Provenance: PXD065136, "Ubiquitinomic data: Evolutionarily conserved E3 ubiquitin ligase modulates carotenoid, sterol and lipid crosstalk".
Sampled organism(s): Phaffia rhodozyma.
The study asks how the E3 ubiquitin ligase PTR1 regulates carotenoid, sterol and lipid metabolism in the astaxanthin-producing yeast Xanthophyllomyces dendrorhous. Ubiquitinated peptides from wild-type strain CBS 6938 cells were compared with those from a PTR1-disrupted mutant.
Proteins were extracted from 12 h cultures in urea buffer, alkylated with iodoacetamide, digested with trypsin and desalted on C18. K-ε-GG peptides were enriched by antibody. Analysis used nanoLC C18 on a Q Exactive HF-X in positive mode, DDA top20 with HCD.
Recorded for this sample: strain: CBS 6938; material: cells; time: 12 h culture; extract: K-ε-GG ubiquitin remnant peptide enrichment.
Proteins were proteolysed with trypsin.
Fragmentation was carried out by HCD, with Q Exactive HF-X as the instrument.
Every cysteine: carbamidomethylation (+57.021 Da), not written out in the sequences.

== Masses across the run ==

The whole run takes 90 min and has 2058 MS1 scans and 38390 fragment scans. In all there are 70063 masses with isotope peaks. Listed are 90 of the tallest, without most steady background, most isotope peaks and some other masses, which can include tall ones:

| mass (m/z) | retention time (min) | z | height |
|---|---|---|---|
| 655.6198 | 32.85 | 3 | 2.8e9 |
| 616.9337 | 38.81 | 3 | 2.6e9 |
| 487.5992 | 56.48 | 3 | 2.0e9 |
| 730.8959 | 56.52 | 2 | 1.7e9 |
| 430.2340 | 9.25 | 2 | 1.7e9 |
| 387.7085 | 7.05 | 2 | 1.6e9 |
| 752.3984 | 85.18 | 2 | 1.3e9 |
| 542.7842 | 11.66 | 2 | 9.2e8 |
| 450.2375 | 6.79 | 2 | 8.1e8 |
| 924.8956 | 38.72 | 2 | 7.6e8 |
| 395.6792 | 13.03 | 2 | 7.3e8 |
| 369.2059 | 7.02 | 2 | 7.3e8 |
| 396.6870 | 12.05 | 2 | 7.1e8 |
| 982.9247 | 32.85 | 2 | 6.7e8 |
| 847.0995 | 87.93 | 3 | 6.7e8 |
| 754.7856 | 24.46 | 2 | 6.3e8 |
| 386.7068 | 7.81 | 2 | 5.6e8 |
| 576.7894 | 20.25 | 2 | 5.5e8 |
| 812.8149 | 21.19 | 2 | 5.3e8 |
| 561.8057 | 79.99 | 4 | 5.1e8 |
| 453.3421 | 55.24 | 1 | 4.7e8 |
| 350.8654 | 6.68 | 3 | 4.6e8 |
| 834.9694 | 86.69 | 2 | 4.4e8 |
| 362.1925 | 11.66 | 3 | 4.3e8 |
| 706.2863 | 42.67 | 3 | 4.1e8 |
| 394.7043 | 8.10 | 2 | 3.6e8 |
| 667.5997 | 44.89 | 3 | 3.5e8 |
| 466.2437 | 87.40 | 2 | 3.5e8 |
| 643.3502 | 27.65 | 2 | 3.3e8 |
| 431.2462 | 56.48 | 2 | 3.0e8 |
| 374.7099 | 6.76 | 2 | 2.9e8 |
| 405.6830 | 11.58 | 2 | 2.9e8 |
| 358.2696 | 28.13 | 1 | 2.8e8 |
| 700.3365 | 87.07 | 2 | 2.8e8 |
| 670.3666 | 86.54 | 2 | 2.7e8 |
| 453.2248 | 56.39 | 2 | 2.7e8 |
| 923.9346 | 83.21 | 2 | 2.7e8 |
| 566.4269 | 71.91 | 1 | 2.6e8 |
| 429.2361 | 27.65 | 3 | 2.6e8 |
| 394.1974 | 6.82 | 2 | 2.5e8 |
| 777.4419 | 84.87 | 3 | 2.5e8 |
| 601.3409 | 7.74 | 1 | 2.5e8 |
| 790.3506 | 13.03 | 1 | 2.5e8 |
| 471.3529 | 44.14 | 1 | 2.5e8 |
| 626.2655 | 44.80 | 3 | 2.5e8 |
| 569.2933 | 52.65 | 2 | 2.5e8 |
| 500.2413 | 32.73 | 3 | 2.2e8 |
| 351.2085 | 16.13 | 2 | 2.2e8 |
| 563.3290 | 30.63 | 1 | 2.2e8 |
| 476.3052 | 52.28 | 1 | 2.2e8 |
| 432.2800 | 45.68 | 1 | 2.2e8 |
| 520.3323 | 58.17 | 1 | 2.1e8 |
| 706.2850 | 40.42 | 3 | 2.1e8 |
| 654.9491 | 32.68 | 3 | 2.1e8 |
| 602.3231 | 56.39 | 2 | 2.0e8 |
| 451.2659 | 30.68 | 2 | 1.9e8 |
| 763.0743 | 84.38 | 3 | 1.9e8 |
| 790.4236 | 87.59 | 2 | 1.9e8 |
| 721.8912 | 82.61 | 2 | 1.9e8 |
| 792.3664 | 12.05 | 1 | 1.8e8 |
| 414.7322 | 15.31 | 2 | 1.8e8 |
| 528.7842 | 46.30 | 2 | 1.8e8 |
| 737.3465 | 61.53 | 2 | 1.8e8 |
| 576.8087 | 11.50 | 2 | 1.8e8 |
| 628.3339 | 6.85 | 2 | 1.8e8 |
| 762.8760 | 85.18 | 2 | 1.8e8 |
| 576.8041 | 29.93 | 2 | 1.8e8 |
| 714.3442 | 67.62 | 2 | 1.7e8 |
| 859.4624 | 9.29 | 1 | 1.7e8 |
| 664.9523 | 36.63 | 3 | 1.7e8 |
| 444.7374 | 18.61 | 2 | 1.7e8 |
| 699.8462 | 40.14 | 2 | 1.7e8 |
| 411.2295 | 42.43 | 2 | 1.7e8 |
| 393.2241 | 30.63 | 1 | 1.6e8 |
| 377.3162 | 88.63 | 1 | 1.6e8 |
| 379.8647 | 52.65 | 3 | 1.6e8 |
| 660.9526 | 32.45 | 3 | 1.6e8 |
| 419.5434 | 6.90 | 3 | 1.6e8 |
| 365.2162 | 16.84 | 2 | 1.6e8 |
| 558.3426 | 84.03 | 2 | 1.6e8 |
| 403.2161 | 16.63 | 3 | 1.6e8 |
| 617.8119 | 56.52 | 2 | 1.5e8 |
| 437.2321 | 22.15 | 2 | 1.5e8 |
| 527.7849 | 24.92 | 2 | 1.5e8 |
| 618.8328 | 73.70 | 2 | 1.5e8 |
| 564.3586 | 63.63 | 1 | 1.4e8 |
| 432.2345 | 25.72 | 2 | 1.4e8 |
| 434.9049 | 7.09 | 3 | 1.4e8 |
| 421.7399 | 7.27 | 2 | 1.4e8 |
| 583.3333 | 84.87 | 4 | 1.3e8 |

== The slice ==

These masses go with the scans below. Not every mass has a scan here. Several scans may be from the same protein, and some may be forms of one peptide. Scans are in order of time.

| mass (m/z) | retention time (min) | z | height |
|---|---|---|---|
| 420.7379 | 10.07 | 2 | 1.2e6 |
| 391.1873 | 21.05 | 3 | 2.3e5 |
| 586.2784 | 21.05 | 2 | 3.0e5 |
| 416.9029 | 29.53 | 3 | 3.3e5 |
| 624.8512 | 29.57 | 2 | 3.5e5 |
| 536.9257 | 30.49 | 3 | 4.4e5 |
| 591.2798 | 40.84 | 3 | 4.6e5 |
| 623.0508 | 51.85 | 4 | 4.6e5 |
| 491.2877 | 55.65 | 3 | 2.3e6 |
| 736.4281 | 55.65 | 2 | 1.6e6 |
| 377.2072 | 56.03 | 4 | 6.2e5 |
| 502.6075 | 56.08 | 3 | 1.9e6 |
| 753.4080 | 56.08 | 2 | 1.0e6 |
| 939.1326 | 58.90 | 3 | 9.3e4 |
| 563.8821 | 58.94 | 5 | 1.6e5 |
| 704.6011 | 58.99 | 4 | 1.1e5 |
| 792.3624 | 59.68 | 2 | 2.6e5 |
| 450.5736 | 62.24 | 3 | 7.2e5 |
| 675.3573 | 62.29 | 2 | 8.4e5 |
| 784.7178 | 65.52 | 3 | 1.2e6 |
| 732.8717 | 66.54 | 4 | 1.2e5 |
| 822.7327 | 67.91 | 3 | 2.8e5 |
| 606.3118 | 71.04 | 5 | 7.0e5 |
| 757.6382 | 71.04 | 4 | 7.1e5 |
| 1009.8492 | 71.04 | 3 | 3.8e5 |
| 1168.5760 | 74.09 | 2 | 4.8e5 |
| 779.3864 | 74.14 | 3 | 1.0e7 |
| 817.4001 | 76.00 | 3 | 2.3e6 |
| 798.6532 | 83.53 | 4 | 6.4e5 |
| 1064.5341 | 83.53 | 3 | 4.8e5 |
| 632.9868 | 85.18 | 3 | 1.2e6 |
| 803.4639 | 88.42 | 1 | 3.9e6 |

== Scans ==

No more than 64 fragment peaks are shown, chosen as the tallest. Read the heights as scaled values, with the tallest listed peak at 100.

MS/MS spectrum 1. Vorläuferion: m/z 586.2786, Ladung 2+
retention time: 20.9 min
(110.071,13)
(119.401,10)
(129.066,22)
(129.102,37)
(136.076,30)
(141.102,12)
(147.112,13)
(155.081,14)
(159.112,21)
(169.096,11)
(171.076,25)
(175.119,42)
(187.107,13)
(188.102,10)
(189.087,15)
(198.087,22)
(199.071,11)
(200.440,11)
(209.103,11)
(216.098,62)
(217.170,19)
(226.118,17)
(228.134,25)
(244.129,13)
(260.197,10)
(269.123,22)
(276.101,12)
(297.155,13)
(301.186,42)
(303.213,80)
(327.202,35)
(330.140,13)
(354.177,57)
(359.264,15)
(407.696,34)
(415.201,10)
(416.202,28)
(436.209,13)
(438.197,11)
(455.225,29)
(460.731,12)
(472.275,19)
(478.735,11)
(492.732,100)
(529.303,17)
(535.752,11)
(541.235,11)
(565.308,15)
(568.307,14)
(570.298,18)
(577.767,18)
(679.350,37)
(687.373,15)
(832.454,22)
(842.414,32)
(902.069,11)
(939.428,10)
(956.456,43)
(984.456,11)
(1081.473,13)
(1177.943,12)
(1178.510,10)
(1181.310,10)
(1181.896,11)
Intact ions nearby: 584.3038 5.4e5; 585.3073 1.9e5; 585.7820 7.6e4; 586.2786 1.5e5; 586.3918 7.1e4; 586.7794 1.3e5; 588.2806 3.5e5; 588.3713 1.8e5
Top hit: TNNYNFDKR
Certainty: near certain
Fragment ions: 175.119 = y1; 303.213 = y2; 565.308 = y4; 679.350 = y5; 842.414 = y6; 956.456 = y7; 478.735 = y7++; 535.752 = y8++; 216.098 = b2; 330.140 = b3; 939.428 = y7-NH3; 198.087 = b2-H2O; 199.071 = b2-NH3; 188.102 = a2; 577.767 = p-NH3++; 136.076 = imm(Y)

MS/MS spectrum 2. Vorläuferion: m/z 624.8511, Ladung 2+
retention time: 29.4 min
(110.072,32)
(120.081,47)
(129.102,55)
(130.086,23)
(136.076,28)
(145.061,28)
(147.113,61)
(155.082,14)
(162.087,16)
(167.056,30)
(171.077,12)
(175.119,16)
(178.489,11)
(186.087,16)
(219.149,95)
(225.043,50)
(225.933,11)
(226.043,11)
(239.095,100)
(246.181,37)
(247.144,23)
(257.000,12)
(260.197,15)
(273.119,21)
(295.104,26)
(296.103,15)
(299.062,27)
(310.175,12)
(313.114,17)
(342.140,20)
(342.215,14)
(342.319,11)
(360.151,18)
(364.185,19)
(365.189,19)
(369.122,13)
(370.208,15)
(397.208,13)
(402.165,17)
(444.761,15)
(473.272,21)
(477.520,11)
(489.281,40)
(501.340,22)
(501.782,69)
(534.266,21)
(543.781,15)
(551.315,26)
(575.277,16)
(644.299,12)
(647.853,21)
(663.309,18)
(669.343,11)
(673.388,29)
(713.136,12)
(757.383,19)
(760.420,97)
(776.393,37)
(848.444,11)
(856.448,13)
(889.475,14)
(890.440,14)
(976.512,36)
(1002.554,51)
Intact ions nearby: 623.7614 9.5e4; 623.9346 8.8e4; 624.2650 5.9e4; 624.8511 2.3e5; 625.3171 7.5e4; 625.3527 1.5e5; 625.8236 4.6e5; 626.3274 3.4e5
Top hit: FVK(gg)SGDAAIVK
Certainty: near certain
Fragment ions: 147.113 = y1; 246.181 = y2; 501.340 = y5; 673.388 = y7; 760.420 = y8; 1002.554 = y9; 501.782 = y9++; 551.315 = y10++; 247.144 = b2; 489.281 = b3; 890.440 = b8; 129.102 = y1-H2O; 130.086 = y1-NH3; 219.149 = a2; 120.081 = imm(F)

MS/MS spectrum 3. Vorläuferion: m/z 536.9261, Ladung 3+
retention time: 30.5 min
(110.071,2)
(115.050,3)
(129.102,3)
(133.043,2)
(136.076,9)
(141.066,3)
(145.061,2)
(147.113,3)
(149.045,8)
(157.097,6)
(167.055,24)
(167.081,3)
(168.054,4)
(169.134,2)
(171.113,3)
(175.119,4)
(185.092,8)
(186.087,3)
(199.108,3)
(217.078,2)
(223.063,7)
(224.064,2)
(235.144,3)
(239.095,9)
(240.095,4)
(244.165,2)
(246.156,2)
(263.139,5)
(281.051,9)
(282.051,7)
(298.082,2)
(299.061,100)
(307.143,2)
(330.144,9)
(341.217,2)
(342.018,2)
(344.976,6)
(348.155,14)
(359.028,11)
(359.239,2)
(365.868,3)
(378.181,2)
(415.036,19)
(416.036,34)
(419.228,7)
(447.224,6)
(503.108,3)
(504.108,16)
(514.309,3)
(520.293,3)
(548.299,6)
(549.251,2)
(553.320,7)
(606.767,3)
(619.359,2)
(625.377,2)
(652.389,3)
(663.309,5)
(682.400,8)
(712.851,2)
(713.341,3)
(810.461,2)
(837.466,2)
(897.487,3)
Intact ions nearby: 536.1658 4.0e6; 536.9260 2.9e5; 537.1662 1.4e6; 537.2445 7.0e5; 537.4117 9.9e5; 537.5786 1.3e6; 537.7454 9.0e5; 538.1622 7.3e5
Top hit: SPVLDCHTAHIACK
Certainty: very likely
Fragment ions: 147.113 = y1; 307.143 = y2; 378.181 = y3; 549.251 = y9++; 606.767 = y10++; 663.309 = y11++; 185.092 = b2; 129.102 = y1-H2O; 167.081 = b2-H2O; 157.097 = a2; 110.071 = imm(H); 133.043 = imm(C(cam))

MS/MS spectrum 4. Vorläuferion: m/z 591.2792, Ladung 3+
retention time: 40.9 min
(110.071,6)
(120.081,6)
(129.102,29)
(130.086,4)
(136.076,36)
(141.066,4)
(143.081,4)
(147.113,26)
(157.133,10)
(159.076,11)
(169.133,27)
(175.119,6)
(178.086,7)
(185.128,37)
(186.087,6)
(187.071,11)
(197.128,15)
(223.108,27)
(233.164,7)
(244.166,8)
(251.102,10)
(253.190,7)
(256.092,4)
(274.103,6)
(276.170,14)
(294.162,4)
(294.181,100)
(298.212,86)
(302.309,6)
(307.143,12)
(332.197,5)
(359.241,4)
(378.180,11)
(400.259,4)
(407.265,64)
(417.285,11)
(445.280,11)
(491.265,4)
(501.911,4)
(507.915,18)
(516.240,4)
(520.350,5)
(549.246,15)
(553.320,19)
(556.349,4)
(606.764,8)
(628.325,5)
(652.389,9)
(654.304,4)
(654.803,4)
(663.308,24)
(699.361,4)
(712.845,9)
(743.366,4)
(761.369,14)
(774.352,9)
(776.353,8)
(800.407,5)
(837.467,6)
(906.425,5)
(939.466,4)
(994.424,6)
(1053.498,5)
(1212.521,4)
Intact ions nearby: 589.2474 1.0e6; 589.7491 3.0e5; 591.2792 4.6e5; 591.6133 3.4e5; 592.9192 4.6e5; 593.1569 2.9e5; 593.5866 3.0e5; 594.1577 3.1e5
Relative to scan 3, this peptide measures about 163.06 Da heavier. Shared peaks include scan 3's y1, y2, y3, y9++, y10++ and y11++.
Top hit: YSPVLDCHTAHIACK
Certainty: near certain
Fragment ions: 147.113 = y1; 307.143 = y2; 378.180 = y3; 491.265 = y4; 628.325 = y5; 699.361 = y6; 800.407 = y7; 549.246 = y9++; 1212.521 = y10; 606.764 = y10++; 663.308 = y11++; 712.845 = y12++; 761.369 = y13++; 507.915 = y13+++; 251.102 = b2; 129.102 = y1-H2O; 130.086 = y1-NH3; 654.304 = y11-H2O++; 223.108 = a2; 110.071 = imm(H); 136.076 = imm(Y); 654.803 = y11-H2O++ 13C

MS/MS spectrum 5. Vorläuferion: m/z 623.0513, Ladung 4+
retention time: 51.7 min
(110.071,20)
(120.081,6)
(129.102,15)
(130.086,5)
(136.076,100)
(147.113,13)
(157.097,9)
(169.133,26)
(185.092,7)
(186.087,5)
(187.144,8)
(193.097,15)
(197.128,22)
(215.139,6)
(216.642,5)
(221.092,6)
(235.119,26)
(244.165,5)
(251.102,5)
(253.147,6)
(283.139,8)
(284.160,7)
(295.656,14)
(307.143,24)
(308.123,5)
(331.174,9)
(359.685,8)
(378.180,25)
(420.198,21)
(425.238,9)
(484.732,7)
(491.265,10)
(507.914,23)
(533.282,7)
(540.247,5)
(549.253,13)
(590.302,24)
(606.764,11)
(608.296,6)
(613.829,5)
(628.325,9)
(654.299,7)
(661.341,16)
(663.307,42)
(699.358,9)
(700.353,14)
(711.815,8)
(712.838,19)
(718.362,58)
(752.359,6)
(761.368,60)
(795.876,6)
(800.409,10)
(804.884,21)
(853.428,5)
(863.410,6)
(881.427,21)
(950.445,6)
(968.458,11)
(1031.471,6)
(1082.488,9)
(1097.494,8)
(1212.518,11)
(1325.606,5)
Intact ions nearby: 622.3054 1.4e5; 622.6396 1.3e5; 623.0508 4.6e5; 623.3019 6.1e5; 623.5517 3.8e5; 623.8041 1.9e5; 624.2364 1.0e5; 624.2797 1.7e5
Relative to scan 4, the neutral mass is about 717.36 Da heavier. Recurring here: scan 4's y7, y9++, y10, y10++, y11++, y12++, y13++ and y13+++. Moved by the same mass: that scan's b2 to 968.458 (b10 here).
Top hit: HPGQIGAGYSPVLDCHTAHIACK
Certainty: near certain
Fragment ions: 147.113 = y1; 307.143 = y2; 378.180 = y3; 491.265 = y4; 628.325 = y5; 699.358 = y6; 800.409 = y7; 1097.494 = y9; 549.253 = y9++; 1212.518 = y10; 606.764 = y10++; 1325.606 = y11; 663.307 = y11++; 712.838 = y12++; 761.368 = y13++; 507.914 = y13+++; 804.884 = y14++; 950.445 = y17++; 752.359 = y21+++; 235.119 = b2; 420.198 = b4; 533.282 = b5; 590.302 = b6; 295.656 = b6++; 661.341 = b7; 331.174 = b7++; 718.362 = b8; 359.685 = b8++; 881.427 = b9; 968.458 = b10; 484.732 = b10++; 129.102 = y1-H2O; 130.086 = y1-NH3; 540.247 = y9-H2O++; 654.299 = y11-H2O++; 795.876 = y14-H2O++; 700.353 = b8-H2O; 863.410 = b9-H2O; 853.428 = a9; 157.097 = SP-CO internal; 169.133 = PV-CO internal; 185.092 = SP internal; 186.087 = GQ internal; 193.097 = GY-CO internal; 197.128 = PV internal; 221.092 = GY internal; 251.102 = YS internal; 283.139 = PGQ internal; 284.160 = SPV internal; 308.123 = GYS internal; 425.238 = PVLD internal; 110.071 = imm(H); 136.076 = imm(Y)

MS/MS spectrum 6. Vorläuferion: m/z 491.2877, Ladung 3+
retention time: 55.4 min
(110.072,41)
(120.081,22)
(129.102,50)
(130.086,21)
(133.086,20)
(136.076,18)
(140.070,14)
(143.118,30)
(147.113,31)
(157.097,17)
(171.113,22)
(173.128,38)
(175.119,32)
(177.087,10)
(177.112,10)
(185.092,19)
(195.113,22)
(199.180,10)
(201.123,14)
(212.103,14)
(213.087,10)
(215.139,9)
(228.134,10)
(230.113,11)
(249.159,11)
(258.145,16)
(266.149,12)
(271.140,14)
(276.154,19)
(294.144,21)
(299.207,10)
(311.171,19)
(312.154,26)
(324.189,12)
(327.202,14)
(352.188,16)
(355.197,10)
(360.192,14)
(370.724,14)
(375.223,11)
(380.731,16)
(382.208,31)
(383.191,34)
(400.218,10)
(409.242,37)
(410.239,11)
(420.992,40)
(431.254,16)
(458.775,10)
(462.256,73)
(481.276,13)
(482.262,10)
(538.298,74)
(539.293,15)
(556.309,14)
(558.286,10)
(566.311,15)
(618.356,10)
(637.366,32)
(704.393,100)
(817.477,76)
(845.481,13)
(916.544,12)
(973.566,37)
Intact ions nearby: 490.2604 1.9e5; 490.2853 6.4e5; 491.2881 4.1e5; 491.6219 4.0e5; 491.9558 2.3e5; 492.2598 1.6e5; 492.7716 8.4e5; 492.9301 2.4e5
Top hit: QTVAVGVIK(gg)SVEK
Certainty: near certain
Fragment ions: 147.113 = y1; 276.154 = y2; 375.223 = y3; 462.256 = y4; 704.393 = y5; 817.477 = y6; 409.242 = y6++; 916.544 = y7; 458.775 = y7++; 973.566 = y8; 230.113 = b2; 400.218 = b4; 556.309 = b6; 129.102 = y1-H2O; 130.086 = y1-NH3; 258.145 = y2-H2O; 212.103 = b2-H2O; 213.087 = b2-NH3; 311.171 = b3-H2O; 312.154 = b3-NH3; 382.208 = b4-H2O; 383.191 = b4-NH3; 481.276 = b5-H2O; 482.262 = b5-NH3; 538.298 = b6-H2O; 637.366 = b7-H2O; 143.118 = VA-CO internal; 157.097 = VG internal; 171.113 = VA internal; 173.128 = TV-CO internal; 201.123 = TV internal; 228.134 = AVG internal; 327.202 = VAVG internal; 558.286 = K(gg)SVE internal

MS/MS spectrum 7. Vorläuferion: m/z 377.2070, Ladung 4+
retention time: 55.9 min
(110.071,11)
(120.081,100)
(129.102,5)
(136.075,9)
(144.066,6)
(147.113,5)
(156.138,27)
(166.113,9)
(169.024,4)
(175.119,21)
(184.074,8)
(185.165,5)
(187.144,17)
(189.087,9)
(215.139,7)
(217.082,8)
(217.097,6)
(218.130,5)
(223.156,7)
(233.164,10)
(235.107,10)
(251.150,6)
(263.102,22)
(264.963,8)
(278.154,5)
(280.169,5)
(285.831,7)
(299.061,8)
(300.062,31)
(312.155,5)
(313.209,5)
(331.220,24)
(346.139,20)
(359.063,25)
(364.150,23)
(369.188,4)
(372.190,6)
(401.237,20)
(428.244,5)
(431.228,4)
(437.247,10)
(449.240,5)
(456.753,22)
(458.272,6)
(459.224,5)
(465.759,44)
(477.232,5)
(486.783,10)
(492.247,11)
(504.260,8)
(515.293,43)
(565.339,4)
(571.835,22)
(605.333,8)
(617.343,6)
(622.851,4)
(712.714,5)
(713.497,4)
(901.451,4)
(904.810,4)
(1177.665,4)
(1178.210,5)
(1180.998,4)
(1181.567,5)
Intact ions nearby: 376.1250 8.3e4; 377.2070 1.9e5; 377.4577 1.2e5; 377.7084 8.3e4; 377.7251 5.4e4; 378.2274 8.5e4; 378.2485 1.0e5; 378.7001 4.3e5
Top hit: FDTLVEK(gg)IDRR
Certainty: near certain
Fragment ions: 175.119 = y1; 331.220 = y2; 166.113 = y2++; 280.169 = y4++; 401.237 = y5++; 465.759 = y6++; 515.293 = y7++; 571.835 = y8++; 263.102 = b2; 364.150 = b3; 477.232 = b4; 313.209 = y2-H2O; 456.753 = y6-H2O++; 346.139 = b3-H2O; 459.224 = b4-H2O; 235.107 = a2; 449.240 = a4; 187.144 = TL-CO internal; 189.087 = DT-CO internal; 215.139 = TL internal; 217.082 = DT internal; 372.190 = EK(gg) internal; 120.081 = imm(F)

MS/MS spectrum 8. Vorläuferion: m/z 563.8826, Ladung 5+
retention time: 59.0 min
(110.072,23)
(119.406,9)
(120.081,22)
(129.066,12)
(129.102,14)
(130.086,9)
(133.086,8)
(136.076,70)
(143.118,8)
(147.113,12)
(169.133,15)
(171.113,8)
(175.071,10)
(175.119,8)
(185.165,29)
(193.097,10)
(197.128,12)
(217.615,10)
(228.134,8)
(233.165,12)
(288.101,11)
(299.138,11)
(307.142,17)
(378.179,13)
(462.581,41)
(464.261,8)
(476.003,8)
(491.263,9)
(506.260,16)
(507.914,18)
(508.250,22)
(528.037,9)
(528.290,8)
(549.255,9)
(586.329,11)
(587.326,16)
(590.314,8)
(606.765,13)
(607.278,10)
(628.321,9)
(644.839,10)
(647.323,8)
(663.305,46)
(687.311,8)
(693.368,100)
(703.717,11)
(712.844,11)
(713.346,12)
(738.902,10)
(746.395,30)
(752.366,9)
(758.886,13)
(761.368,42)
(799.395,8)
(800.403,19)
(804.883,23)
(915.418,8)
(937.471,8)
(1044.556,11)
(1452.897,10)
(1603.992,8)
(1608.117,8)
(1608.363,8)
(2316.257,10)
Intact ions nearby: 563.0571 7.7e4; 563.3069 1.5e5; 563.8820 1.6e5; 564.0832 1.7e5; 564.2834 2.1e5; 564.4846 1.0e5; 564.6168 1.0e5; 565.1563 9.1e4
Compared with scan 5, this peptide measures about 326.20 Da heavier. Recurring here: that scan's y9++, y10++, y11++, y12++, y13++, y13+++, y14++ and y21+++. Shifted by that mass: scan 5's b4 to 746.395 (b7 here), b8 to 1044.556 (b11 here).
Top hit: VLNHPGQIGAGYSPVLDCHTAHIACK
Certainty: near certain
Fragment ions: 147.113 = y1; 307.142 = y2; 378.179 = y3; 491.263 = y4; 628.321 = y5; 800.403 = y7; 937.471 = y8; 549.255 = y9++; 606.765 = y10++; 663.305 = y11++; 712.844 = y12++; 761.368 = y13++; 507.914 = y13+++; 804.883 = y14++; 752.366 = y21+++; 464.261 = b4; 746.395 = b7; 1044.556 = b11; 129.102 = y1-H2O; 130.086 = y1-NH3; 185.165 = a2; 129.066 = GA internal; 143.118 = IG-CO internal; 169.133 = PV-CO internal; 171.113 = IG internal; 197.128 = PV internal; 228.134 = LN internal; 110.072 = imm(H); 136.076 = imm(Y); 508.250 = y13+++ 13C; 713.346 = y12++ 13C

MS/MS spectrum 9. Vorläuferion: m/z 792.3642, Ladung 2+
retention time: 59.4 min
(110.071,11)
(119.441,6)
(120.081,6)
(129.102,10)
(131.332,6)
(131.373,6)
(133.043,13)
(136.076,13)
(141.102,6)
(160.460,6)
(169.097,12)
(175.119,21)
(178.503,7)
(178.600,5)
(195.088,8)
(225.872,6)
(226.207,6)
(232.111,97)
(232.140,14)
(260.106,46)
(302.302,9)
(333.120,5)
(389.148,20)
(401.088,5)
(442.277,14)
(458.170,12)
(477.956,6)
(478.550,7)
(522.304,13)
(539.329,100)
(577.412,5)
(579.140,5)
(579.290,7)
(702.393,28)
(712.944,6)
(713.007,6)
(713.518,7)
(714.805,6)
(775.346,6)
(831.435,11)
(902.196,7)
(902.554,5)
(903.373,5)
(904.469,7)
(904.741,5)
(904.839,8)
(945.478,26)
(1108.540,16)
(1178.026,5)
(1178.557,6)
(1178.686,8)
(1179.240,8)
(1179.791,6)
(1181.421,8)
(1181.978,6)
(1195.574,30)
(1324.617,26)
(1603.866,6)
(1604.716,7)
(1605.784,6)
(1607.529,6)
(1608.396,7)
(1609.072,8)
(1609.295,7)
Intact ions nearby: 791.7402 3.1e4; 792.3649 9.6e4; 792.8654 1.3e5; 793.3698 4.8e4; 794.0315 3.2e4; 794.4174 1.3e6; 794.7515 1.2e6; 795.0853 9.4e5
Top hit: CVESYNEYPPLGR
Certainty: near certain
Fragment ions: 175.119 = y1; 232.140 = y2; 442.277 = y4; 539.329 = y5; 702.393 = y6; 831.435 = y7; 945.478 = y8; 1108.540 = y9; 1195.574 = y10; 1324.617 = y11; 260.106 = b2; 389.148 = b3; 522.304 = y5-NH3; 1178.557 = y10-NH3; 458.170 = b4-H2O; 133.043 = a1; 232.111 = a2; 136.076 = imm(Y)

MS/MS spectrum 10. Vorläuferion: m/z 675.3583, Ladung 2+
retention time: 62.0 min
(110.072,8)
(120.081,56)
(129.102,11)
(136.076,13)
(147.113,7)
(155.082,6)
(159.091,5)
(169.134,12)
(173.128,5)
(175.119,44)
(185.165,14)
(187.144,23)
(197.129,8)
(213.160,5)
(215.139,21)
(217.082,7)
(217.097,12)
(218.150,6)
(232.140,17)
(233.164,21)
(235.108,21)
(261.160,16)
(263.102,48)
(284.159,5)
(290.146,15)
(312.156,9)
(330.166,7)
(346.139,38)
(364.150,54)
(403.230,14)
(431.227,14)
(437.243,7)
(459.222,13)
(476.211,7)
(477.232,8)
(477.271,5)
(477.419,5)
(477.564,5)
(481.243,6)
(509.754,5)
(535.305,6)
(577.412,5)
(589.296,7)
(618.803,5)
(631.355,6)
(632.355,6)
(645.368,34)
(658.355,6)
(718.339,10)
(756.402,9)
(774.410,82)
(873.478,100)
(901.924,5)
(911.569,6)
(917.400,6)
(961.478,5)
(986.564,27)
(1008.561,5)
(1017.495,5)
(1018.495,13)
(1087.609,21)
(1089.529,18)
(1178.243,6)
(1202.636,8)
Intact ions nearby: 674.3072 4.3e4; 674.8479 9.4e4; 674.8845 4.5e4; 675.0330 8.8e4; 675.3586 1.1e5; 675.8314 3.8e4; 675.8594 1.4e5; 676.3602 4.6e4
Against scan 7, the neutral mass is about 156.10 Da lighter. Recurring here: that scan's b2, b3, b4 and y1. Shifted by that mass, divided by the ion's charge: that scan's y7++ to 437.243 (y6++ here).
Top hit: FDTLVEK(gg)IDR
Certainty: near certain
Fragment ions: 175.119 = y1; 290.146 = y2; 403.230 = y3; 645.368 = y4; 774.410 = y5; 873.478 = y6; 437.243 = y6++; 986.564 = y7; 1087.609 = y8; 1202.636 = y9; 263.102 = b2; 364.150 = b3; 477.232 = b4; 756.402 = y5-H2O; 535.305 = y8-H2O++; 346.139 = b3-H2O; 459.222 = b4-H2O; 235.108 = a2; 185.165 = LV-CO internal; 187.144 = TL-CO internal; 197.129 = TL-H2O internal; 213.160 = LV internal; 215.139 = TL internal; 217.082 = DT internal; 312.156 = DTL-H2O internal; 330.166 = DTL internal; 120.081 = imm(F)

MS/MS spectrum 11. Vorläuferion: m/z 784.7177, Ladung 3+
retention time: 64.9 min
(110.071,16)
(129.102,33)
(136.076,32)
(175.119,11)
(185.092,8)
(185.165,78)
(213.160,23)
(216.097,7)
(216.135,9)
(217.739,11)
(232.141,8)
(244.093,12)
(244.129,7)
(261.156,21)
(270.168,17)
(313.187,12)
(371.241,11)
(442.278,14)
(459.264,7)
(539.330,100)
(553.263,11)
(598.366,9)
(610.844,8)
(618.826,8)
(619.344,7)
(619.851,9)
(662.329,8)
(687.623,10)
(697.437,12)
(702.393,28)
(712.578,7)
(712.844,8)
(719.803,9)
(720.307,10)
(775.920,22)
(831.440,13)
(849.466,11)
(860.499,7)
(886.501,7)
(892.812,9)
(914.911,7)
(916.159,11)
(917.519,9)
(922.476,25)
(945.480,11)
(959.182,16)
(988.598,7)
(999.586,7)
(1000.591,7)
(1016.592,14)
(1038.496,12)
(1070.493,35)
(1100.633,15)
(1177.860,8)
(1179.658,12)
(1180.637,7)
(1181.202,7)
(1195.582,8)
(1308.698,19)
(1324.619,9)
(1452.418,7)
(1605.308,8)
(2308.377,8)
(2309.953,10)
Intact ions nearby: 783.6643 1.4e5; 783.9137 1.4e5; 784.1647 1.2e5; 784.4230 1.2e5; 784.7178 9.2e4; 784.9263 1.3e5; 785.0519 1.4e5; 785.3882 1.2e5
Against scan 9, the neutral mass is about 768.42 Da heavier. Recurring here: scan 9's y2, y4, y5, y6, y7, y8, y10 and y11.
Top hit: LVPSKPM(ox)CVESYNEYPPLGR
Certainty: near certain
Fragment ions: 175.119 = y1; 232.141 = y2; 442.278 = y4; 539.330 = y5; 270.168 = y5++; 702.393 = y6; 831.440 = y7; 945.480 = y8; 1195.582 = y10; 1324.619 = y11; 1070.493 = y18++; 213.160 = b2; 1038.496 = y18-CH4SO++; 185.165 = a2; 185.092 = PS internal; 216.097 = NE-CO internal; 216.135 = SK internal; 244.093 = NE internal; 313.187 = PSK internal; 136.076 = imm(Y)

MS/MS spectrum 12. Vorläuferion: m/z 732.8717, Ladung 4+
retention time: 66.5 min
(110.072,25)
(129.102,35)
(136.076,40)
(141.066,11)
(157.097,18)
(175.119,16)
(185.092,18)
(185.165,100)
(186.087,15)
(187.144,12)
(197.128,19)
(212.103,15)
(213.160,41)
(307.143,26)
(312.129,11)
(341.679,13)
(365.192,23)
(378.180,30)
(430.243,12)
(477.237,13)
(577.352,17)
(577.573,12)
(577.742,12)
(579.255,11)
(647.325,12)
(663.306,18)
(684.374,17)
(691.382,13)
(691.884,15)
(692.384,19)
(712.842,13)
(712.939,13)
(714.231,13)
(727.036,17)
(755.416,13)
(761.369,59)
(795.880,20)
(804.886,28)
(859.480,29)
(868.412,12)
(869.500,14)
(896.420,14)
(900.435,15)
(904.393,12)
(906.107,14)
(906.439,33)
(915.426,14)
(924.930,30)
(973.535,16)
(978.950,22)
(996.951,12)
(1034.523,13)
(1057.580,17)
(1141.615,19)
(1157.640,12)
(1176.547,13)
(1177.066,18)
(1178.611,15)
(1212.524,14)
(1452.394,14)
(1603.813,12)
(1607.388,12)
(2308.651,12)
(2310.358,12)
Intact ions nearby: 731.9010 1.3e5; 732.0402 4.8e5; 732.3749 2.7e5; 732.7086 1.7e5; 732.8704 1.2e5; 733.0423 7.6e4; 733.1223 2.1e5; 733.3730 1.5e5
Relative to scan 8, this peptide measures about 113.08 Da heavier. Shared peaks include scan 8's y2, y3, y11++, y12++, y13++ and y14++. Moved by the same mass: that scan's b7 to 859.480 (b8 here), b11 to 1157.640 (b12 here).
Top hit: IVLNHPGQIGAGYSPVLDCHTAHIACK
Certainty: near certain
Fragment ions: 307.143 = y2; 378.180 = y3; 1212.524 = y10; 663.306 = y11++; 712.842 = y12++; 761.369 = y13++; 804.886 = y14++; 978.950 = y18++; 868.412 = y24+++; 906.107 = y25+++; 213.160 = b2; 859.480 = b8; 430.243 = b8++; 1157.640 = b12; 129.102 = y1-H2O; 795.880 = y14-H2O++; 185.165 = a2; 157.097 = SP-CO internal; 185.092 = SP internal; 186.087 = GQ internal; 197.128 = PV internal; 365.192 = LNH internal; 110.072 = imm(H); 136.076 = imm(Y); 906.439 = y25+++ 13C

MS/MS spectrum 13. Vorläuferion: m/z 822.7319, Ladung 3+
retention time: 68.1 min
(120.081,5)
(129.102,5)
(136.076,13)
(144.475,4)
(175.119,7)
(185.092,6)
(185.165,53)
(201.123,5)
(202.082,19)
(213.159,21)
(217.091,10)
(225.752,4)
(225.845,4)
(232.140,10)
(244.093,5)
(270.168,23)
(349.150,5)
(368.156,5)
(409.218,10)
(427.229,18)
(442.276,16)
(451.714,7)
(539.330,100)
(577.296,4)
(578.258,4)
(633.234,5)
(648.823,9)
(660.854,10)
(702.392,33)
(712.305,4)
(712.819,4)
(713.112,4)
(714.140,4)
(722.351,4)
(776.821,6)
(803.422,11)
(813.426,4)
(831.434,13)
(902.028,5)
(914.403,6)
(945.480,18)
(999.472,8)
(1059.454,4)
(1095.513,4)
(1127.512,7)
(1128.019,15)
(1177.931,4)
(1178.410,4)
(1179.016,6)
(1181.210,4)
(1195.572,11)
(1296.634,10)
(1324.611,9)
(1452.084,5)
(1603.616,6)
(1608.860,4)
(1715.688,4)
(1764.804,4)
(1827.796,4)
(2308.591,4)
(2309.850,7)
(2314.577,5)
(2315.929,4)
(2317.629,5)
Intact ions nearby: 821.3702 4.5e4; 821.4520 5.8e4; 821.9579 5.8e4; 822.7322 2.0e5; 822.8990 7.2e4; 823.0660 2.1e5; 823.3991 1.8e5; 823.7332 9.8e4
Relative to scan 11, the neutral mass is about 114.04 Da heavier. Recurring here: that scan's y4, y5, y5++, y6, y7, y8, y10 and y11. Moved by the same mass, divided by the ion's charge: that scan's y18++ to 1127.512.
Top hit: LVPSK(gg)PM(ox)CVESYNEYPPLGR
Certainty: near certain
Fragment ions: 175.119 = y1; 232.140 = y2; 442.276 = y4; 539.330 = y5; 270.168 = y5++; 702.392 = y6; 831.434 = y7; 945.480 = y8; 1195.572 = y10; 1324.611 = y11; 1827.796 = y15; 914.403 = y15++; 1127.512 = y18++; 213.159 = b2; 1764.804 = b14; 813.426 = y7-H2O; 1095.513 = y18-CH4SO++; 185.165 = a2; 185.092 = PS internal; 244.093 = NE internal; 409.218 = PSK(gg)-H2O internal; 427.229 = PSK(gg) internal; 633.234 = PM(ox)CVE internal; 136.076 = imm(Y); 1128.019 = y18++ 13C

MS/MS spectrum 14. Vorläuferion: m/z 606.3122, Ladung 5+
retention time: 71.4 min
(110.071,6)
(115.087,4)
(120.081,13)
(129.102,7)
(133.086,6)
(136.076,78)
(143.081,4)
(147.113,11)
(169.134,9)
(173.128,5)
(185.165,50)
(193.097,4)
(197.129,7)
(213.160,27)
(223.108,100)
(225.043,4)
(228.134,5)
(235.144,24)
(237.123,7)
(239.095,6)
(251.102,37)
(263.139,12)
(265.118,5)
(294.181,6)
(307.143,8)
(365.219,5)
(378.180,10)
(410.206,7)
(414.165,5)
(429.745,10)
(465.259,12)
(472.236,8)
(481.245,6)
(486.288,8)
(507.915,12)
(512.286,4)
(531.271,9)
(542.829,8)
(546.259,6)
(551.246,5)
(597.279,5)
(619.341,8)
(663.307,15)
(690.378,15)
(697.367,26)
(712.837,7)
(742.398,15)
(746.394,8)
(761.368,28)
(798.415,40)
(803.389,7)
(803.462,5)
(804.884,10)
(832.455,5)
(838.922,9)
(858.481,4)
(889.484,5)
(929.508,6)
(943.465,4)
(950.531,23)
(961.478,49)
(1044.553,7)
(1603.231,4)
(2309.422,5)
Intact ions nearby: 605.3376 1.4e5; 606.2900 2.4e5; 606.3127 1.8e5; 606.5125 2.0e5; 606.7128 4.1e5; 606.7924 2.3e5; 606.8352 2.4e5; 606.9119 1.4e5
Compared with scan 12, the neutral mass is about 99.07 Da heavier. The peaks in common include that scan's y2, y3, y11++, y12++, y13++ and y14++.
Top hit: VIVLNHPGQIGAGYSPVLDCHTAHIACK
Certainty: very likely
Fragment ions: 147.113 = y1; 307.143 = y2; 378.180 = y3; 663.307 = y11++; 712.837 = y12++; 761.368 = y13++; 507.915 = y13+++; 804.884 = y14++; 213.160 = b2; 129.102 = y1-H2O; 185.165 = a2; 110.071 = imm(H); 136.076 = imm(Y)

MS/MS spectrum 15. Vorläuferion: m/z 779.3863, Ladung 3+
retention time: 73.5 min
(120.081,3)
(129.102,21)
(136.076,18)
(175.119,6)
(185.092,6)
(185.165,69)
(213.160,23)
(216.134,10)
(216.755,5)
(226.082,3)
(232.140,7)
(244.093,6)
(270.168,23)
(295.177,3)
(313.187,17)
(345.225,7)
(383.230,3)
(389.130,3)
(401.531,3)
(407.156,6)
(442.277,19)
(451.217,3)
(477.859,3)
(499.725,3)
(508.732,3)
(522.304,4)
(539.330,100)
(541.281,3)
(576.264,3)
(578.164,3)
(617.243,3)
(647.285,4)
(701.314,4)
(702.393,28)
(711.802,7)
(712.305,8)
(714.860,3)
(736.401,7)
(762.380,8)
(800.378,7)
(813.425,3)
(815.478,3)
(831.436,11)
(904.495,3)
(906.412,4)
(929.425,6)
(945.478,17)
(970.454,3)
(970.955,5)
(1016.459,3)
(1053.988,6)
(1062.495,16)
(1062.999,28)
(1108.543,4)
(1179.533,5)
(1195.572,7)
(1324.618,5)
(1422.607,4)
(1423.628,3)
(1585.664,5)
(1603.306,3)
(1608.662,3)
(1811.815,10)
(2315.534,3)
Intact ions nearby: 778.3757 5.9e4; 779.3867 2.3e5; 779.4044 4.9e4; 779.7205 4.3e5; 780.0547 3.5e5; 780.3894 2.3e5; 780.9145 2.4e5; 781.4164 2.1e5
Relative to scan 11, this peptide measures about 15.99 Da lighter. The peaks in common include scan 11's y4, y5, y5++, y6, y7, y8, y10 and y11. Moved by the same mass, divided by the ion's charge: that scan's y18++ to 1062.495.
Top hit: LVPSKPMCVESYNEYPPLGR
Certainty: near certain
Fragment ions: 175.119 = y1; 232.140 = y2; 345.225 = y3; 442.277 = y4; 539.330 = y5; 270.168 = y5++; 702.393 = y6; 831.436 = y7; 945.478 = y8; 1108.543 = y9; 1195.572 = y10; 1324.618 = y11; 1811.815 = y15; 906.412 = y15++; 970.454 = y16++; 1062.495 = y18++; 213.160 = b2; 522.304 = y5-NH3; 813.425 = y7-H2O; 1053.988 = y18-NH3++; 736.401 = b7-NH3; 185.165 = a2; 185.092 = PS internal; 216.134 = SK internal; 226.082 = NE-H2O internal; 244.093 = NE internal; 295.177 = PSK-H2O internal; 313.187 = PSK internal; 389.130 = PMC internal; 407.156 = YNE internal; 541.281 = PSKPM internal; 617.243 = PMCVE internal; 701.314 = PSKPMC internal; 136.076 = imm(Y); 970.955 = y16++ 13C; 1062.999 = y18++ 13C

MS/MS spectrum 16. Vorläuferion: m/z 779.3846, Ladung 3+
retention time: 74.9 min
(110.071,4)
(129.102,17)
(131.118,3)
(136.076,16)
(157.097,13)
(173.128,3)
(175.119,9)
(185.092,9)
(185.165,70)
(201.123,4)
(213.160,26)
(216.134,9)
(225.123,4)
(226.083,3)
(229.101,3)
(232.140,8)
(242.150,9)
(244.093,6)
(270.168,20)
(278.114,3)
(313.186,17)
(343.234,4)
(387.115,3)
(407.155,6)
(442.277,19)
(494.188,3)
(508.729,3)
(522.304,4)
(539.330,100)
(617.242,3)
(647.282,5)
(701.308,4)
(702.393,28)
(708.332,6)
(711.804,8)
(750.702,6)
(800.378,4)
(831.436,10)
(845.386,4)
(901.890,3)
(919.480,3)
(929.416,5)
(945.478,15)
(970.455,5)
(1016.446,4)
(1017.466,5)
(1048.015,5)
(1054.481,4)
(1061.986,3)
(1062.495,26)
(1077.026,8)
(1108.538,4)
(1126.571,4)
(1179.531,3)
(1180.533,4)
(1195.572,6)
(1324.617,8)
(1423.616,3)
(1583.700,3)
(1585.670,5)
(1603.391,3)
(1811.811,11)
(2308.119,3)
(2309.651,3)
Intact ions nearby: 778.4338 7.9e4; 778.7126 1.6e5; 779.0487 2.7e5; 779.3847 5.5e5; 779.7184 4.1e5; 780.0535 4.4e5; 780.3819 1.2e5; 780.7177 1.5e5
Same precursor as scan 15. Shared peaks include scan 15's y7, y8, y9, y10, y11, y15, y16++ and y18++.
Top hit: LVPSKPMCVESYNEYPPLGR
Certainty: near certain
Fragment ions: 175.119 = y1; 232.140 = y2; 442.277 = y4; 539.330 = y5; 270.168 = y5++; 702.393 = y6; 831.436 = y7; 945.478 = y8; 1108.538 = y9; 1195.572 = y10; 1324.617 = y11; 1811.811 = y15; 970.455 = y16++; 1062.495 = y18++; 213.160 = b2; 522.304 = y5-NH3; 185.165 = a2; 157.097 = PS-CO internal; 185.092 = PS internal; 216.134 = SK internal; 226.083 = NE-H2O internal; 229.101 = PM internal; 244.093 = NE internal; 278.114 = YN internal; 313.186 = PSK internal; 407.155 = YNE internal; 494.188 = ESYN internal; 617.242 = PMCVE internal; 701.308 = PSKPMC internal; 136.076 = imm(Y)

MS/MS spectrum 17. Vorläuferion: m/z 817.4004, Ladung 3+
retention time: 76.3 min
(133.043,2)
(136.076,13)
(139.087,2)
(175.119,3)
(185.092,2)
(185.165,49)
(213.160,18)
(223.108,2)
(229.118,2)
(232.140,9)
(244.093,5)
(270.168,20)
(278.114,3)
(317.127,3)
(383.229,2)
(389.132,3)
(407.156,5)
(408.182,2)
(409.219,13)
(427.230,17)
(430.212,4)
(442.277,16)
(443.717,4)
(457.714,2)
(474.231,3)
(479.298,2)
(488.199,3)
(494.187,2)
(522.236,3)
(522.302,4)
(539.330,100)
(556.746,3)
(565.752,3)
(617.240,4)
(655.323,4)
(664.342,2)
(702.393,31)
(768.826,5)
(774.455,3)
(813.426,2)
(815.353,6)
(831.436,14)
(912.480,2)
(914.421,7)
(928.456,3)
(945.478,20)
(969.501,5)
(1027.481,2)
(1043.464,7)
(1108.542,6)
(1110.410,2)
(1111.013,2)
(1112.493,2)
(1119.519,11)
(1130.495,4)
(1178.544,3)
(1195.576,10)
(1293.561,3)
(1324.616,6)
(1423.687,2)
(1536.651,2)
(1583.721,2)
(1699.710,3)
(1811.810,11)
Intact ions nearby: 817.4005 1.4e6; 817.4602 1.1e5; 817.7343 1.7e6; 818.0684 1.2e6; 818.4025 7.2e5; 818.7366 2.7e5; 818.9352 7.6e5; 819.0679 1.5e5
Against scan 13, this peptide measures about 15.99 Da lighter. The peaks in common include that scan's y4, y5, y5++, y6, y7, y8, y10 and y11. Shifted by that mass, divided by the ion's charge: scan 13's y15 to 1811.810, y18++ to 1119.519.
Top hit: LVPSK(gg)PMCVESYNEYPPLGR
Certainty: near certain
Fragment ions: 175.119 = y1; 232.140 = y2; 442.277 = y4; 539.330 = y5; 270.168 = y5++; 702.393 = y6; 831.436 = y7; 945.478 = y8; 1108.542 = y9; 1195.576 = y10; 1324.616 = y11; 1423.687 = y12; 1583.721 = y13; 1811.810 = y15; 1027.481 = y16++; 1119.519 = y18++; 213.160 = b2; 522.302 = y5-NH3; 813.426 = y7-H2O; 928.456 = y8-NH3; 1178.544 = y10-NH3; 1111.013 = y18-NH3++; 185.165 = a2; 185.092 = PS internal; 229.118 = VE internal; 244.093 = NE internal; 278.114 = YN internal; 389.132 = PMC internal; 407.156 = YNE internal; 409.219 = PSK(gg)-H2O internal; 427.230 = PSK(gg) internal; 488.199 = PMCV internal; 494.187 = ESYN internal; 617.240 = PMCVE internal; 655.323 = PSK(gg)PM internal; 815.353 = PSK(gg)PMC internal; 133.043 = imm(C(cam)); 136.076 = imm(Y)

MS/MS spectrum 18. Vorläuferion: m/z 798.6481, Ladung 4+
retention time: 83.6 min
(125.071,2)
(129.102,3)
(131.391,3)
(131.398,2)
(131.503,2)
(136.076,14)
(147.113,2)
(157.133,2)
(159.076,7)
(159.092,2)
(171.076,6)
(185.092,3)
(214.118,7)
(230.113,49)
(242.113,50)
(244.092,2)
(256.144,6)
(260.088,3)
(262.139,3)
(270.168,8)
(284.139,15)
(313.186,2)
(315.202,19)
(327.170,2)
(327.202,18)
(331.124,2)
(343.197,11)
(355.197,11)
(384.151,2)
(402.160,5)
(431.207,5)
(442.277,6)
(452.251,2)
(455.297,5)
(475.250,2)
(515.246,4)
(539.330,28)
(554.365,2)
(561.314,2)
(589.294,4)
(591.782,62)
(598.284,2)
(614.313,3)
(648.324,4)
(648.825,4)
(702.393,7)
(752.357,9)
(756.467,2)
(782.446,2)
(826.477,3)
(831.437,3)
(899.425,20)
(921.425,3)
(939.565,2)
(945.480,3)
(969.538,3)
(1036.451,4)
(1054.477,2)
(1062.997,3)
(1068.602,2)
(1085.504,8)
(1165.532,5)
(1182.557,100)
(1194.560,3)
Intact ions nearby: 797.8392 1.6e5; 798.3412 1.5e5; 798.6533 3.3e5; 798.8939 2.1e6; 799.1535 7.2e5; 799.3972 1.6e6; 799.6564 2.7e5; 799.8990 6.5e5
Compared with scan 17, this peptide measures about 741.38 Da heavier. Recurring here: scan 17's y4, y5, y5++, y6, y7 and y8.
Top hit: SGDAAIVK(gg)LVPSKPMCVESYNEYPPLGR
Certainty: very likely
Fragment ions: 442.277 = y4; 539.330 = y5; 270.168 = y5++; 702.393 = y6; 831.437 = y7; 945.480 = y8; 598.284 = y10++; 260.088 = b3; 331.124 = b4; 402.160 = b5; 515.246 = b6; 614.313 = b7; 969.538 = b9; 1068.602 = b10; 384.151 = b5-H2O; 136.076 = imm(Y)

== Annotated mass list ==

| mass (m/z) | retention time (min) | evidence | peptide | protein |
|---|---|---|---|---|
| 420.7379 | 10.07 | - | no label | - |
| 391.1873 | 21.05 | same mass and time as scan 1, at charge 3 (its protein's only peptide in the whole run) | TNNYNFDKR | Mitochondrial protein Pet127 (A0A0F7SNJ4) (rests on one peptide) |
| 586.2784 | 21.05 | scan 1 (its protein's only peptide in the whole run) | TNNYNFDKR | Mitochondrial protein Pet127 (A0A0F7SNJ4) (rests on one peptide) |
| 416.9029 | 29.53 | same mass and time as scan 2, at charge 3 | FVK(gg)SGDAAIVK | Translation elongation factor 1a (A0A0F7SHI4) |
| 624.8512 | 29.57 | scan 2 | FVK(gg)SGDAAIVK | Translation elongation factor 1a (A0A0F7SHI4) |
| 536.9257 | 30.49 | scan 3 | SPVLDCHTAHIACK | Translation elongation factor 1a (A0A0F7SHI4) |
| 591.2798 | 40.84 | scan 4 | YSPVLDCHTAHIACK | Translation elongation factor 1a (A0A0F7SHI4) |
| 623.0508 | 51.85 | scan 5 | HPGQIGAGYSPVLDCHTAHIACK | Translation elongation factor 1a (A0A0F7SHI4) |
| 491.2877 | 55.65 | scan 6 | QTVAVGVIK(gg)SVEK | Translation elongation factor 1a (A0A0F7SHI4) |
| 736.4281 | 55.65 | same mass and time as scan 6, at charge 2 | QTVAVGVIK(gg)SVEK | Translation elongation factor 1a (A0A0F7SHI4) |
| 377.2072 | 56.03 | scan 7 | FDTLVEK(gg)IDRR | Translation elongation factor 1a (A0A0F7SHI4) |
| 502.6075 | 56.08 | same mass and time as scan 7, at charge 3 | FDTLVEK(gg)IDRR | Translation elongation factor 1a (A0A0F7SHI4) |
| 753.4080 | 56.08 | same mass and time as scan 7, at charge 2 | FDTLVEK(gg)IDRR | Translation elongation factor 1a (A0A0F7SHI4) |
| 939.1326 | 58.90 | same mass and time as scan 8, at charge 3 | VLNHPGQIGAGYSPVLDCHTAHIACK | Translation elongation factor 1a (A0A0F7SHI4) |
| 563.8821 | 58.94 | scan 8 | VLNHPGQIGAGYSPVLDCHTAHIACK | Translation elongation factor 1a (A0A0F7SHI4) |
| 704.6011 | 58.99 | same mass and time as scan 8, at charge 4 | VLNHPGQIGAGYSPVLDCHTAHIACK | Translation elongation factor 1a (A0A0F7SHI4) |
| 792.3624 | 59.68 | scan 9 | CVESYNEYPPLGR | Translation elongation factor 1a (A0A0F7SHI4) |
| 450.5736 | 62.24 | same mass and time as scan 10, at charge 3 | FDTLVEK(gg)IDR | Translation elongation factor 1a (A0A0F7SHI4) |
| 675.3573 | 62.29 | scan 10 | FDTLVEK(gg)IDR | Translation elongation factor 1a (A0A0F7SHI4) |
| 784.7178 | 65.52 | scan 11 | LVPSKPM(ox)CVESYNEYPPLGR | Translation elongation factor 1a (A0A0F7SHI4) |
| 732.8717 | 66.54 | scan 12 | IVLNHPGQIGAGYSPVLDCHTAHIACK | Translation elongation factor 1a (A0A0F7SHI4) |
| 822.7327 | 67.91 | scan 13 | LVPSK(gg)PM(ox)CVESYNEYPPLGR | Translation elongation factor 1a (A0A0F7SHI4) |
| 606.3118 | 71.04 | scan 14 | VIVLNHPGQIGAGYSPVLDCHTAHIACK | Translation elongation factor 1a (A0A0F7SHI4) |
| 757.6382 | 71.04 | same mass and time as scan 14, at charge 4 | VIVLNHPGQIGAGYSPVLDCHTAHIACK | Translation elongation factor 1a (A0A0F7SHI4) |
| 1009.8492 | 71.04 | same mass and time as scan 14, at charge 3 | VIVLNHPGQIGAGYSPVLDCHTAHIACK | Translation elongation factor 1a (A0A0F7SHI4) |
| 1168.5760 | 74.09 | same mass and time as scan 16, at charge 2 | LVPSKPMCVESYNEYPPLGR | Translation elongation factor 1a (A0A0F7SHI4) |
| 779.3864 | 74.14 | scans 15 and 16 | LVPSKPMCVESYNEYPPLGR | Translation elongation factor 1a (A0A0F7SHI4) |
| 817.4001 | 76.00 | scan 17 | LVPSK(gg)PMCVESYNEYPPLGR | Translation elongation factor 1a (A0A0F7SHI4) |
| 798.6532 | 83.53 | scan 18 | SGDAAIVK(gg)LVPSKPMCVESYNEYPPLGR | Translation elongation factor 1a (A0A0F7SHI4) |
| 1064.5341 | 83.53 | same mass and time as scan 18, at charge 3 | SGDAAIVK(gg)LVPSKPMCVESYNEYPPLGR | Translation elongation factor 1a (A0A0F7SHI4) |
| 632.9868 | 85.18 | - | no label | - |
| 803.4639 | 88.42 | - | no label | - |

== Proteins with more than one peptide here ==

- Scans 2, 3, 4, 5, 6, 7, 8, 9, 10, 11, 12, 13, 14, 15, 16, 17 and 18: 13 peptides of Translation elongation factor 1a (A0A0F7SHI4, Phaffia rhodozyma). These scans cover residues 399-437, 448-478 and 486-498 of its 517 residues.